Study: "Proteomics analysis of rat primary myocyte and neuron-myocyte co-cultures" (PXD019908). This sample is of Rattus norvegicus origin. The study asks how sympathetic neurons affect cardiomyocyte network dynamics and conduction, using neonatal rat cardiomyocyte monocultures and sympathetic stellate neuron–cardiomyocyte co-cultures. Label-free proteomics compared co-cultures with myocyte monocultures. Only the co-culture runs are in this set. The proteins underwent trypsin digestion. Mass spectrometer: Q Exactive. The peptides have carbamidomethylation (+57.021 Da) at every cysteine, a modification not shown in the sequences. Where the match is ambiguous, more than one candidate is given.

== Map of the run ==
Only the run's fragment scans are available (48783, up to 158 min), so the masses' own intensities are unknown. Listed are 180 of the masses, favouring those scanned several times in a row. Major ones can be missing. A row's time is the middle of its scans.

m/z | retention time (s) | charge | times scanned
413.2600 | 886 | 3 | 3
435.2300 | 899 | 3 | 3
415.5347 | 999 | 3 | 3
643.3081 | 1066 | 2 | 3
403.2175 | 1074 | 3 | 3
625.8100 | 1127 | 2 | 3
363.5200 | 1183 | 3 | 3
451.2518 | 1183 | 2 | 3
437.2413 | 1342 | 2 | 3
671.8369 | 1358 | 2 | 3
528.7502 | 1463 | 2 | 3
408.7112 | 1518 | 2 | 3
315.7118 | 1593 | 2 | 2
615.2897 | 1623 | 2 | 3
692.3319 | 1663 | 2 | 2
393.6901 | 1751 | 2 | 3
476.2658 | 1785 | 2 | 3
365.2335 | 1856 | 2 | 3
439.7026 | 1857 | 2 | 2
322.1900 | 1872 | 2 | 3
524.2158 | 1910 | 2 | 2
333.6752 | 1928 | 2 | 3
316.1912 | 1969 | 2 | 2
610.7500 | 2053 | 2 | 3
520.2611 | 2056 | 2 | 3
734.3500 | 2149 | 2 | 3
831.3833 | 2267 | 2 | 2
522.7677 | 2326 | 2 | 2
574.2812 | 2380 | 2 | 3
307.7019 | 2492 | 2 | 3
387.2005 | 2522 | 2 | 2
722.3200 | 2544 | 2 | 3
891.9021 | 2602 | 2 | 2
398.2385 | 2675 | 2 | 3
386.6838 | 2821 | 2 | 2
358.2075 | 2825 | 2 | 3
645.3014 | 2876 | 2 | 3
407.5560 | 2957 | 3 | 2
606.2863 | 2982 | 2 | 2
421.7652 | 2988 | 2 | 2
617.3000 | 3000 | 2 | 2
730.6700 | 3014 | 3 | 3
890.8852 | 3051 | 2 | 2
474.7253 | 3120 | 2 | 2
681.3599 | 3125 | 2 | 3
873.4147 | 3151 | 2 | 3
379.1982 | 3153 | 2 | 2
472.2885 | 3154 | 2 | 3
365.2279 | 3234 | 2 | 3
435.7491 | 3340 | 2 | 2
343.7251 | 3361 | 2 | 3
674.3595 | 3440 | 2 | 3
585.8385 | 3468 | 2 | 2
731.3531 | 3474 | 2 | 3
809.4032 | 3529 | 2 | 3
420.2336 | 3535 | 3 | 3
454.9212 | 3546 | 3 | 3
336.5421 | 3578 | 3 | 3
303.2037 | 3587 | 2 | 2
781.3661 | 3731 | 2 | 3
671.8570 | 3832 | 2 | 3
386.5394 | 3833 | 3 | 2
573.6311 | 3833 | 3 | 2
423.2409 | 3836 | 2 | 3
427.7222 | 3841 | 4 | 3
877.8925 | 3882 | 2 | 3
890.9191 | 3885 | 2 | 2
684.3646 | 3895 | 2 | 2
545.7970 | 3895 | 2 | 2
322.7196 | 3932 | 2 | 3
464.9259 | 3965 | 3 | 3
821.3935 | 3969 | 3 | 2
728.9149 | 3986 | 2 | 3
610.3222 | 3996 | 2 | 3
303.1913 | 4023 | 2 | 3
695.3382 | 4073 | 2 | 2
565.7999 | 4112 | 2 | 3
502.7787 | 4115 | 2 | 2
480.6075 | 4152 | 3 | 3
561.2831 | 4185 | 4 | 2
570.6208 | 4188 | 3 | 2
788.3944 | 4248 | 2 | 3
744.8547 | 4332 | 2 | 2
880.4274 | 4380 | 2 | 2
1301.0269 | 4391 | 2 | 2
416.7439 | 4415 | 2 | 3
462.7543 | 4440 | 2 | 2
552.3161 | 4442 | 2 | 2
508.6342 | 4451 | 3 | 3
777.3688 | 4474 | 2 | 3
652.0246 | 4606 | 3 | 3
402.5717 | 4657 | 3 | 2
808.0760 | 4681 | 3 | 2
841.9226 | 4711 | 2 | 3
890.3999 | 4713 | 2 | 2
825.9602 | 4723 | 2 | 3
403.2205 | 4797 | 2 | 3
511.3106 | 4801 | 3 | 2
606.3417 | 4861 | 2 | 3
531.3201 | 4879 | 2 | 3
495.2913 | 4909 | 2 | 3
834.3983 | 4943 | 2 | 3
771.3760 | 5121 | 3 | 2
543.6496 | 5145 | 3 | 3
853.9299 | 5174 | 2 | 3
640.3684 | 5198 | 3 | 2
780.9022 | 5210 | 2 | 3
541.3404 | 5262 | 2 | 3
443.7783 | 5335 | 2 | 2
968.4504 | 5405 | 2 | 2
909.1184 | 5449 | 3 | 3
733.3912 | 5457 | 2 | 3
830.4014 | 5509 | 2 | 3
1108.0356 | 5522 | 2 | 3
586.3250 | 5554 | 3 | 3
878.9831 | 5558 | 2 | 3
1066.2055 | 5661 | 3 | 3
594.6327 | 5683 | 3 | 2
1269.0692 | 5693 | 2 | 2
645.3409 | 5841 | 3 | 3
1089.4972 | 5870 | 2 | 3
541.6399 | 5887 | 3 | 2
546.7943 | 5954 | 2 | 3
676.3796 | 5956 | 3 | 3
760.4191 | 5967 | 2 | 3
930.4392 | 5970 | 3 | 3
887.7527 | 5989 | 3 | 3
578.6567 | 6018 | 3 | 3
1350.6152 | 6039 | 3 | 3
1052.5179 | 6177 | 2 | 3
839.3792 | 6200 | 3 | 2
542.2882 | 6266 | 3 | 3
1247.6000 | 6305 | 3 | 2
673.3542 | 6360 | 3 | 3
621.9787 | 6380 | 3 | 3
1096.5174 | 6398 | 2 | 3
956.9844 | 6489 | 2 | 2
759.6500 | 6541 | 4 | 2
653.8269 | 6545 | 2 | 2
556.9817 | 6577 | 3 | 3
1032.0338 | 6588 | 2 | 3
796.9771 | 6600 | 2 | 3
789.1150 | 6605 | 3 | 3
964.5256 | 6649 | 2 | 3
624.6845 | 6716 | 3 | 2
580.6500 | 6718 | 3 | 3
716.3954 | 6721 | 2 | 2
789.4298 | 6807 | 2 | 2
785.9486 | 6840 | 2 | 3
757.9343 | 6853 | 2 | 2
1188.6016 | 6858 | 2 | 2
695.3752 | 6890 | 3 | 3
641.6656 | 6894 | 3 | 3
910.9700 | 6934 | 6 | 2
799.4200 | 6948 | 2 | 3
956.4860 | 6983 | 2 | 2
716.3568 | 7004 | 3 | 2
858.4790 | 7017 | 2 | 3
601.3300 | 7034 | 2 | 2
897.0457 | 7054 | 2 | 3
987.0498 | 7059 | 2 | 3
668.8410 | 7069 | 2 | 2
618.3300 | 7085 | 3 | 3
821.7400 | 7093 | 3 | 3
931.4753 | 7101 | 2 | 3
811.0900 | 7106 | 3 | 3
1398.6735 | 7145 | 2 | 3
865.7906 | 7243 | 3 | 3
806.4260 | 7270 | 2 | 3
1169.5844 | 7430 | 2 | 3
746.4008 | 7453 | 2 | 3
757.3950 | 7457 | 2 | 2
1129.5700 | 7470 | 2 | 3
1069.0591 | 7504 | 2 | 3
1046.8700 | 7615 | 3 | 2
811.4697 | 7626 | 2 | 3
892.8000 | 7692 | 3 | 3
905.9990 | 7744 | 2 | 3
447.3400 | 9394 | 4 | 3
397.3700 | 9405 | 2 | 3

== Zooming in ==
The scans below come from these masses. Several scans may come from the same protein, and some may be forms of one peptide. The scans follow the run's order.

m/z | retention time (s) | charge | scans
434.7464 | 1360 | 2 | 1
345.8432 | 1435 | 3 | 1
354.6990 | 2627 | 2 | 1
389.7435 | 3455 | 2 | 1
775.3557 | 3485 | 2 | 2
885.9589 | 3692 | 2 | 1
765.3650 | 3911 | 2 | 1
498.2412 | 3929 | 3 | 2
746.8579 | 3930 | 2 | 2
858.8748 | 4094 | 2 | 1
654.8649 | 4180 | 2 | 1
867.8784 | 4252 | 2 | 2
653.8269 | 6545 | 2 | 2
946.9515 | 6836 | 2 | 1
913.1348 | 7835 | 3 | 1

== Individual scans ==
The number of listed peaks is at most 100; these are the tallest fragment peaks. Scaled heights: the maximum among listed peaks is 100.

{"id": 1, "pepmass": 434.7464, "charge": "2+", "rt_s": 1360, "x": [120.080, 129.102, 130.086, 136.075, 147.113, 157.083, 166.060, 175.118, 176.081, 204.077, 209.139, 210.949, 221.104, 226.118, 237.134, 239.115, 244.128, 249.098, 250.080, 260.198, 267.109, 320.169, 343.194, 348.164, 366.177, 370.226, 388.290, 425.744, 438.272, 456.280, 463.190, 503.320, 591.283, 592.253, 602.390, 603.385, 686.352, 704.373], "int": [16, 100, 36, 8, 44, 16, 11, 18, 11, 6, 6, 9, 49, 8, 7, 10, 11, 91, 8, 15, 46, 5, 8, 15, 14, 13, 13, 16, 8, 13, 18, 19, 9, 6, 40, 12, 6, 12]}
Explained peaks: y(1)+ at 147.113, y(2)+ at 260.198, y(3)+ at 388.290, y(4)+ at 503.320, y(5)+ at 602.390, y(6)++ at 370.226, b(2)+ at 267.109, b(3)+ at 366.177, y(1)-H2O+ at 129.102, y(1)-NH3+ at 130.086, b(2)-H2O+ at 249.098, b(3)-H2O+ at 348.164, b(4)-H2O+ at 463.190, b(5)-H2O+ at 591.283, b(6)-H2O+ at 704.373, a(2)+ at 239.115, p-H2O++ at 425.744, int(HV-CO) at 209.139, int(HV) at 237.134, int(DK) at 244.128, int(VDKL) at 456.280
Proposed sequence: EHVDKLK
Estimated confidence: 99%
Source protein: Cytoplasmic dynein 1 light intermediate chain 1 (Dync1li1, Q9QXU8)

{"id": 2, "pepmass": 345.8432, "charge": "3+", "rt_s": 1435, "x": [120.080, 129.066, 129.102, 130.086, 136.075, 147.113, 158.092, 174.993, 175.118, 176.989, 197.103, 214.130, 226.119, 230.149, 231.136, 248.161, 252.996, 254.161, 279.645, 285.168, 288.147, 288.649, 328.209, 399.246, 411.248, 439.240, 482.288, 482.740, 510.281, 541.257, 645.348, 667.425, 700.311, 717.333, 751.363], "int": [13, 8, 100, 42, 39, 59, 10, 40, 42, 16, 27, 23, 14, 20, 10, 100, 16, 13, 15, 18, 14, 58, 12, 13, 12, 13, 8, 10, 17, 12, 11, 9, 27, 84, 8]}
Explained peaks: y(1)+ at 147.113, y(2)+ at 248.161, y(6)+ at 751.363, y(8)++ at 482.740, b(2)+ at 129.066, b(3)+ at 285.168, b(5)+ at 510.281, y(1)-H2O+ at 129.102, y(1)-NH3+ at 130.086, y(2)-H2O+ at 230.149, y(2)-NH3+ at 231.136, a(5)+ at 482.288, int(GRPQ) at 439.240, imm Y at 136.075
Proposed sequence: AGRPQYDTK
Estimated confidence: 99%
Source protein: U5 small nuclear ribonucleoprotein 200 kDa helicase (Snrnp200, F1LNJ2)

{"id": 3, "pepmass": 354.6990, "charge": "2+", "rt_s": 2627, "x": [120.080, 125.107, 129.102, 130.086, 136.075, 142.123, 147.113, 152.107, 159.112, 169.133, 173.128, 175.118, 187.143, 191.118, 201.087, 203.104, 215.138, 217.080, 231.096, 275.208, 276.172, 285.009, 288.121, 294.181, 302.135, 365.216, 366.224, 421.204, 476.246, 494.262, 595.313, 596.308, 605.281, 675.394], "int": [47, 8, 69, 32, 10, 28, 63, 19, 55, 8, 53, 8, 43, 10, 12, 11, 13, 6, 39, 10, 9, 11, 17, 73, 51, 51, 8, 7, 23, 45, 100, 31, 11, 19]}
Explained peaks: none
Proposed sequence: no peptide assigned

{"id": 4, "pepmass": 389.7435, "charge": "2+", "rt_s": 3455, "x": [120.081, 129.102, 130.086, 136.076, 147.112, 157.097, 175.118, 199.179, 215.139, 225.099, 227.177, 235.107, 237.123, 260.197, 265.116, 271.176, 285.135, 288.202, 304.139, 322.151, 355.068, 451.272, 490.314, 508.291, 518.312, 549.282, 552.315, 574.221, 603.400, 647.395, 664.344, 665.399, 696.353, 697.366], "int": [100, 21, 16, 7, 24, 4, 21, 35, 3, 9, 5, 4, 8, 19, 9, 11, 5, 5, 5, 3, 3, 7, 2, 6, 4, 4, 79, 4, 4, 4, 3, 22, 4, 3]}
Explained peaks: none
Proposed sequence: no confident match

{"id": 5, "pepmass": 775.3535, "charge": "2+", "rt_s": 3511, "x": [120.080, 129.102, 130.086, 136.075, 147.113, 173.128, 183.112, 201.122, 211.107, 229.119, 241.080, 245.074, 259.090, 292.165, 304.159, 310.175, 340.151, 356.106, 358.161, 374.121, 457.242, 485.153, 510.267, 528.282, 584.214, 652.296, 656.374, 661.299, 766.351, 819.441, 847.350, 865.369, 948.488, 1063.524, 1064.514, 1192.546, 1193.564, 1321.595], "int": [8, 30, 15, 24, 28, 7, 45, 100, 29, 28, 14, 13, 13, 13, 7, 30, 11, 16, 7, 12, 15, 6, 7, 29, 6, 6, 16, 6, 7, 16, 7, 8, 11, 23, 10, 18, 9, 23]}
Explained peaks: y(1)+ at 147.113, y(2)+ at 310.175, y(3)+ at 457.242, y(4)+ at 528.282, y(5)+ at 656.374, y(6)+ at 819.441, y(7)+ at 948.488, y(8)+ at 1063.524, y(9)+ at 1192.546, y(10)+ at 1321.595, y(10)++ at 661.299, b(2)+ at 229.119, b(3)+ at 358.161, y(1)-H2O+ at 129.102, y(1)-NH3+ at 130.086, y(2)-H2O+ at 292.165, y(10)-H2O++ at 652.296, b(2)-H2O+ at 211.107, b(3)-H2O+ at 340.151, b(5)-H2O+ at 584.214, a(2)+ at 201.122, p-H2O++ at 766.351, int(EE-H2O) at 241.080, int(ED) at 245.074, int(EE) at 259.090, int(EED-H2O) at 356.106, int(EED) at 374.121, imm F at 120.080, imm Y at 136.075
Proposed sequence: EVEEDEYKAFYK
Estimated confidence: 99%
Source protein: Endoplasmin (Hsp90b1, Q66HD0)

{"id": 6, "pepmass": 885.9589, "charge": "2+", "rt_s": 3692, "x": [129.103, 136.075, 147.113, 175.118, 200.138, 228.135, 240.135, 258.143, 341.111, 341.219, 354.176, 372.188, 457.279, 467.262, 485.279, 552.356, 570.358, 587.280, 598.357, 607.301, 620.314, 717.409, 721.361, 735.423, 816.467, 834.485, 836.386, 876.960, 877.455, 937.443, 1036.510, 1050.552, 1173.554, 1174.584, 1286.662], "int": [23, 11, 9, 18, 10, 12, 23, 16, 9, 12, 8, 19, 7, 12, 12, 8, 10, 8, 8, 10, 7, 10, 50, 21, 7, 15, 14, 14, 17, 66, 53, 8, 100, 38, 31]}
Explained peaks: y(1)+ at 175.118, y(6)+ at 620.314, y(7)+ at 721.361, y(8)+ at 836.386, y(9)+ at 937.443, y(10)+ at 1036.510, y(11)+ at 1173.554, y(11)++ at 587.280, y(12)+ at 1286.662, b(2)+ at 258.143, b(3)+ at 372.188, b(4)+ at 485.279, b(5)+ at 598.357, b(6)+ at 735.423, b(7)+ at 834.485, b(9)+ at 1050.552, b(2)-H2O+ at 240.135, b(3)-H2O+ at 354.176, b(4)-H2O+ at 467.262, b(6)-H2O+ at 717.409, b(7)-H2O+ at 816.467, a(4)+ at 457.279, a(5)+ at 570.358, p-H2O++ at 876.960, p-NH3++ at 877.455, int(NL-CO) at 200.138, int(NL) at 228.135, int(NLL) at 341.219
Proposed sequence: EKNLLHVTDTGVGMTR
Estimated confidence: 99%
Source protein: Endoplasmin (Hsp90b1, Q66HD0)

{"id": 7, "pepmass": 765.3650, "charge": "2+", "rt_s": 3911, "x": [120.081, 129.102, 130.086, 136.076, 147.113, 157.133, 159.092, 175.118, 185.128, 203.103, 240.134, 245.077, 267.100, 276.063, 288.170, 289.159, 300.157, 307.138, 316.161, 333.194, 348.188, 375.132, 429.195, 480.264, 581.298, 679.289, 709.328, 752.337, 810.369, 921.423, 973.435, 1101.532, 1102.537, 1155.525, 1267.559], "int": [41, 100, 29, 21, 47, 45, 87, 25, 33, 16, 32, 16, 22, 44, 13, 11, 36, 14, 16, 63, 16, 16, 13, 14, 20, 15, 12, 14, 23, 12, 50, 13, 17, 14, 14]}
Explained peaks: y(1)+ at 147.113, y(2)+ at 333.194, y(3)+ at 480.264, y(4)+ at 581.298, y(6)+ at 810.369, y(7)+ at 973.435, y(8)+ at 1101.532, b(2)+ at 185.128, b(3)+ at 300.157, b(4)+ at 429.195, y(1)-H2O+ at 129.102, y(1)-NH3+ at 130.086, y(2)-NH3+ at 316.161, a(2)+ at 157.133, int(DE) at 245.077, imm F at 120.081, imm Y at 136.076, imm W at 159.092, y(8)+ iso1 at 1102.537
Proposed sequence: IADEKYNDTFWK
Estimated confidence: 99%
Source protein: Endoplasmin (Hsp90b1, Q66HD0)

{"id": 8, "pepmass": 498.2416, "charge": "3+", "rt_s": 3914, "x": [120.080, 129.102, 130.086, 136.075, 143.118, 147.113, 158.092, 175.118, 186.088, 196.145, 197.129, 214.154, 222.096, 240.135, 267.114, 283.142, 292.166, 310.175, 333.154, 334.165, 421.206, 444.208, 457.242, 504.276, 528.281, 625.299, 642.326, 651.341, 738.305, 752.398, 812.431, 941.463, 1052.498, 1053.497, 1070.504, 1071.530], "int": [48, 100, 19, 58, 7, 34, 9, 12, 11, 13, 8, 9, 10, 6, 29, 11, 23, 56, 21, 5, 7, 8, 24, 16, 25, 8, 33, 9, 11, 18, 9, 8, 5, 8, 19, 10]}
Explained peaks: y(1)+ at 147.113, y(2)+ at 310.175, y(3)+ at 457.242, y(4)+ at 528.281, y(5)+ at 642.326, y(7)+ at 812.431, y(8)+ at 941.463, y(9)+ at 1070.504, b(6)+ at 738.305, y(1)-H2O+ at 129.102, y(1)-NH3+ at 130.086, y(2)-H2O+ at 292.166, y(5)-NH3+ at 625.299, y(9)-H2O+ at 1052.498, y(9)-NH3+ at 1053.497, a(2)+ at 267.114, int(NA-CO) at 158.092, int(NA) at 186.088, int(NAF) at 333.154, int(YKE) at 421.206, int(KEEG) at 444.208, imm F at 120.080, imm Y at 136.075
Proposed sequence: MYKEEGLNAFYK
Estimated confidence: 99%
Source protein: Solute carrier family 25 member 3 (Slc25a3, P16036)

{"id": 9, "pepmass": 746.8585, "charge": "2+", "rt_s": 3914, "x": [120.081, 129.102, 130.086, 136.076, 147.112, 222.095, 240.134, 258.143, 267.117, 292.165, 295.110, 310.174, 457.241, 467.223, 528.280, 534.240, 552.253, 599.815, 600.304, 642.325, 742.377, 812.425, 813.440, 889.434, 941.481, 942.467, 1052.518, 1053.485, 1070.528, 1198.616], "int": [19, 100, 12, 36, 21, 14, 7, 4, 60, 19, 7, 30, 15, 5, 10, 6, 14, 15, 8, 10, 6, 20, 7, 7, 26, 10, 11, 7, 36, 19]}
Same neutral mass as scan 8, in a different charge state and at about the same time. Recurring here: scan 8's y(1)+, y(2)+, y(3)+, y(4)+, y(5)+, y(7)+ and y(8)+.
Explained peaks: y(1)+ at 147.112, y(2)+ at 310.174, y(3)+ at 457.241, y(4)+ at 528.280, y(5)+ at 642.325, y(7)+ at 812.425, y(8)+ at 941.481, y(9)+ at 1070.528, y(10)+ at 1198.616, y(10)++ at 599.815, b(2)+ at 295.110, b(4)+ at 552.253, y(1)-H2O+ at 129.102, y(1)-NH3+ at 130.086, y(2)-H2O+ at 292.165, y(9)-H2O+ at 1052.518, y(9)-NH3+ at 1053.485, b(4)-H2O+ at 534.240, a(2)+ at 267.117, int(KE-H2O) at 240.134, int(KE) at 258.143, imm F at 120.081, imm Y at 136.076
Proposed sequence: MYKEEGLNAFYK
Estimated confidence: 99%
Source protein: Solute carrier family 25 member 3 (Slc25a3, P16036)

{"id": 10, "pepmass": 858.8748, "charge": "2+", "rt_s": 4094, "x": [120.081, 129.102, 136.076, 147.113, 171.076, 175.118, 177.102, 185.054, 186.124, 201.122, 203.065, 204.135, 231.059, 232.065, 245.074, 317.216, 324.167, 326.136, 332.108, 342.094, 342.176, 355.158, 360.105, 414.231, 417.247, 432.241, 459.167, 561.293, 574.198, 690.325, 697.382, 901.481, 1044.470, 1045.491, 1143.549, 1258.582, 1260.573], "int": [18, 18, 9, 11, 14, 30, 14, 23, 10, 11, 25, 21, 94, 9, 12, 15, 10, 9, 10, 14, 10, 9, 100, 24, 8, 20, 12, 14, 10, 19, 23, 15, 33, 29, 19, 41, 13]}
Explained peaks: y(1)+ at 147.113, y(2)+ at 204.135, y(3)+ at 317.216, y(4)+ at 432.241, y(5)+ at 561.293, y(6)+ at 690.325, y(10)+ at 1044.470, y(11)+ at 1143.549, y(12)+ at 1258.582, b(2)+ at 231.059, b(3)+ at 360.105, b(4)+ at 459.167, b(5)+ at 574.198, y(1)-H2O+ at 129.102, y(2)-H2O+ at 186.124, y(4)-H2O+ at 414.231, b(3)-H2O+ at 342.094, a(2)+ at 203.065, a(3)+ at 332.108, int(TV) at 201.122, int(DE) at 245.074, int(VD[-18.0106]GT) at 355.158, b(2)+ iso1 at 232.065
Proposed sequence: DDEVDVD[-18.0106]GTVEEDLGK
Estimated confidence: 80%
Alternatives: DDEVDVDGT[-18.0106]VEEDLGK - 5%
Source protein: Endoplasmin (Hsp90b1, Q66HD0)

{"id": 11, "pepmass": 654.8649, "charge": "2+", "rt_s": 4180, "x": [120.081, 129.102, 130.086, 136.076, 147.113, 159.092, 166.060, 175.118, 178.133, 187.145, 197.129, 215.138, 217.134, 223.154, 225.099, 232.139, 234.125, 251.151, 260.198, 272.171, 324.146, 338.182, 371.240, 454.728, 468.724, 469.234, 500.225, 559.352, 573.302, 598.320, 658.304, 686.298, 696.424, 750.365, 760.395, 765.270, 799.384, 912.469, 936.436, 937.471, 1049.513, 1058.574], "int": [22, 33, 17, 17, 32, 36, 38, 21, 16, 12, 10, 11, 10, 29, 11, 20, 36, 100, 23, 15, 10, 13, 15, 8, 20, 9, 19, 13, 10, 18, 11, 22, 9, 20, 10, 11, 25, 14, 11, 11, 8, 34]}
Explained peaks: y(1)+ at 147.113, y(2)+ at 260.198, y(4)+ at 559.352, y(5)+ at 696.424, y(8)+ at 1058.574, y(9)++ at 598.320, b(2)+ at 251.151, b(3)+ at 338.182, b(6)+ at 750.365, b(7)+ at 936.436, b(7)++ at 468.724, b(8)+ at 1049.513, y(1)-H2O+ at 129.102, y(1)-NH3+ at 130.086, b(9)-NH3++ at 573.302, a(2)+ at 223.154, int(HS) at 225.099, int(HW) at 324.146, int(HSFQ) at 500.225, imm F at 120.081, imm W at 159.092
Proposed sequence: LHSFQHWLIK
Estimated confidence: 99%
Source protein: ATP synthase F(0) complex subunit a (Mt-atp6, P05504)

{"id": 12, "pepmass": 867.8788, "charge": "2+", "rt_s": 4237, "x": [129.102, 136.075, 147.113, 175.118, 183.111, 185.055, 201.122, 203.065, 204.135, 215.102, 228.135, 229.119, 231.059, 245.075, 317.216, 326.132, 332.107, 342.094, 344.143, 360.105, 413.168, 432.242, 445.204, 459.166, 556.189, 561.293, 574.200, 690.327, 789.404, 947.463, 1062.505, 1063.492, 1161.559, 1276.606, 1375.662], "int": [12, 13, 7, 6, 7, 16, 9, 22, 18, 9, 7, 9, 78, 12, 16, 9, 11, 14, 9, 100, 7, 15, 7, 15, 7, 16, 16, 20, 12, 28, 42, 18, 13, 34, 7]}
Explained peaks: y(1)+ at 147.113, y(2)+ at 204.135, y(3)+ at 317.216, y(4)+ at 432.242, y(5)+ at 561.293, y(6)+ at 690.327, y(7)+ at 789.404, y(9)+ at 947.463, y(10)+ at 1062.505, y(11)+ at 1161.559, y(12)+ at 1276.606, y(13)+ at 1375.662, b(2)+ at 231.059, b(3)+ at 360.105, b(4)+ at 459.166, b(5)+ at 574.200, y(1)-H2O+ at 129.102, b(3)-H2O+ at 342.094, b(5)-H2O+ at 556.189, a(2)+ at 203.065, a(3)+ at 332.107, int(TV-H2O) at 183.111, int(TV) at 201.122, int(VD) at 215.102, int(EV) at 229.119, int(DE) at 245.075, int(DEV-H2O) at 326.132, int(DEV) at 344.143
Proposed sequence: DDEVDVDGTVEEDLGK
Estimated confidence: 99%
Source protein: Endoplasmin (Hsp90b1, Q66HD0)

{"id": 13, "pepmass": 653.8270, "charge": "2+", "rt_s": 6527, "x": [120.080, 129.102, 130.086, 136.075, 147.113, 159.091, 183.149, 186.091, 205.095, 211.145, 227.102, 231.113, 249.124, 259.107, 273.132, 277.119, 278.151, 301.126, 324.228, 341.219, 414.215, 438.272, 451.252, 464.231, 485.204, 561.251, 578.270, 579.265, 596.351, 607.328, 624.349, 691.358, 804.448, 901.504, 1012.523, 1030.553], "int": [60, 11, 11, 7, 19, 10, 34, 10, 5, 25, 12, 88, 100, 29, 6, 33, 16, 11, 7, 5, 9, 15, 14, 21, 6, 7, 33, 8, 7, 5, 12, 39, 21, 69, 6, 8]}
Explained peaks: y(1)+ at 147.113, y(2)+ at 278.151, y(3)+ at 464.231, y(4)+ at 578.270, y(5)+ at 691.358, y(6)+ at 804.448, y(7)+ at 901.504, y(7)++ at 451.252, y(8)+ at 1030.553, b(2)+ at 277.119, y(1)-H2O+ at 129.102, y(1)-NH3+ at 130.086, y(4)-NH3+ at 561.251, y(8)-H2O+ at 1012.523, b(2)-H2O+ at 259.107, b(4)-H2O+ at 485.204, a(2)+ at 249.124, int(PL-CO) at 183.149, int(PL) at 211.145, int(EP) at 227.102, int(PLL) at 324.228, int(LLN) at 341.219, int(LNW) at 414.215, int(PLLN) at 438.272, int(PLLNW) at 624.349, imm F at 120.080, imm W at 159.091
Proposed sequence: EFEPLLNWMK
Estimated confidence: 99%
Source protein: Endoplasmin (Hsp90b1, Q66HD0)

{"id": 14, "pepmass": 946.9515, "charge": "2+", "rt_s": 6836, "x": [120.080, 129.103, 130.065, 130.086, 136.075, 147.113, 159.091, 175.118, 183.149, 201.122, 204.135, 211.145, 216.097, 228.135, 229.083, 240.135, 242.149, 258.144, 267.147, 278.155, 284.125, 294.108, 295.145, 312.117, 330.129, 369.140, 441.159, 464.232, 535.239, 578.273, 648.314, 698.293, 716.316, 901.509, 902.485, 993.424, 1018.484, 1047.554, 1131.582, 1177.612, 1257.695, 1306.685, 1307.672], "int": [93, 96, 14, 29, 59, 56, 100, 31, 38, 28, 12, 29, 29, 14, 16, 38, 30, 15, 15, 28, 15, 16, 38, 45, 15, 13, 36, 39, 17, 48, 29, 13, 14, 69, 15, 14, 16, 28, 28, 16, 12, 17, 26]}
Compared with scan 13, this peptide measures about 586.25 Da heavier. The peaks in common include scan 13's y(1)+, y(2)+, y(3)+, y(4)+ and y(7)+.
Explained peaks: y(1)+ at 147.113, y(2)+ at 278.155, y(3)+ at 464.232, y(4)+ at 578.273, y(7)+ at 901.509, y(9)+ at 1177.612, b(2)+ at 229.083, b(3)+ at 330.129, b(6)+ at 716.316, y(1)-H2O+ at 129.103, y(1)-NH3+ at 130.086, b(3)-H2O+ at 312.117, b(4)-H2O+ at 441.159, b(6)-H2O+ at 698.293, int(PL-CO) at 183.149, int(PL) at 211.145, int(LN) at 228.135, int(EK-H2O) at 240.135, int(EK) at 258.144, imm F at 120.080, imm W at 159.091
Proposed sequence: [+27.9949]-EATEKEFEPLLNWMK
Estimated confidence: 85%
Source protein: Endoplasmin (Hsp90b1, Q66HD0)

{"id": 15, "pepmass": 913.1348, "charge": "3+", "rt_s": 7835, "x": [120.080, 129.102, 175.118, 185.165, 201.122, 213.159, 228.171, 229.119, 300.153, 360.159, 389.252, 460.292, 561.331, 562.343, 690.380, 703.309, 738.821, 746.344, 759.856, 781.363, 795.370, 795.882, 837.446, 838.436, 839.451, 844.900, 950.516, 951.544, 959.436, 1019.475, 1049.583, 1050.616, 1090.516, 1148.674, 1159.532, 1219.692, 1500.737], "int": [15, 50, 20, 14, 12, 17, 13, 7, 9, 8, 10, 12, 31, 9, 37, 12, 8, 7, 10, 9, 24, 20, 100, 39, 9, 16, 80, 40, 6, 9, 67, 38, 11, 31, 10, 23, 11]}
Explained peaks: y(1)+ at 175.118, y(3)+ at 389.252, y(4)+ at 460.292, y(5)+ at 561.331, y(6)+ at 690.380, y(7)+ at 837.446, y(8)+ at 950.516, y(9)+ at 1049.583, y(10)+ at 1148.674, y(11)+ at 1219.692, y(15)++ at 839.451, b(2)+ at 228.171, b(8)+ at 959.436, b(10)+ at 1159.532, b(12)++ at 703.309, b(13)++ at 759.856, b(14)++ at 795.370, b(15)++ at 844.900, int(VL-CO) at 185.165, int(TV) at 201.122, int(VL) at 213.159, int(DL) at 229.119, int(DLA) at 300.153, int(MDL) at 360.159, imm F at 120.080
Proposed sequence: VKEDEDDKTVMDLAVVLFETATLR
Estimated confidence: 99%
Source protein: Endoplasmin (Hsp90b1, Q66HD0)

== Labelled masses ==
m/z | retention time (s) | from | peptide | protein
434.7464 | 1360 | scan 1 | EHVDKLK | Dync1li1
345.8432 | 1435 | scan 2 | AGRPQYDTK | Snrnp200
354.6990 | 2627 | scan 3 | unknown | -
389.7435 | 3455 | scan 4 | unknown | -
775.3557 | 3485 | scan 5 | EVEEDEYKAFYK | Hsp90b1
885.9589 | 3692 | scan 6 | EKNLLHVTDTGVGMTR | Hsp90b1
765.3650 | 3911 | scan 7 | IADEKYNDTFWK | Hsp90b1
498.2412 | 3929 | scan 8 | MYKEEGLNAFYK | Slc25a3
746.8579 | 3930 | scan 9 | MYKEEGLNAFYK | Slc25a3
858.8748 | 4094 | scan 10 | DDEVDVD[-18.0106]GTVEEDLGK (site uncertain) | Hsp90b1
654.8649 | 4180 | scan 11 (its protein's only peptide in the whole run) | LHSFQHWLIK | Mt-atp6 (rests on one peptide)
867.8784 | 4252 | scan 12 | DDEVDVDGTVEEDLGK | Hsp90b1
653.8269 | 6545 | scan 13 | EFEPLLNWMK | Hsp90b1
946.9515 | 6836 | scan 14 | [+27.9949]-EATEKEFEPLLNWMK | Hsp90b1
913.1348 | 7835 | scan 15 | VKEDEDDKTVMDLAVVLFETATLR | Hsp90b1

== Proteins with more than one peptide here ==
- Scans 5, 6, 7, 10, 12, 13, 14 and 15: 7 peptides of Endoplasmin (Hsp90b1, Q66HD0). These scans cover residues 22-37, 141-156, 349-360, 475-486, 609-623 and 701-724 of its 804 residues.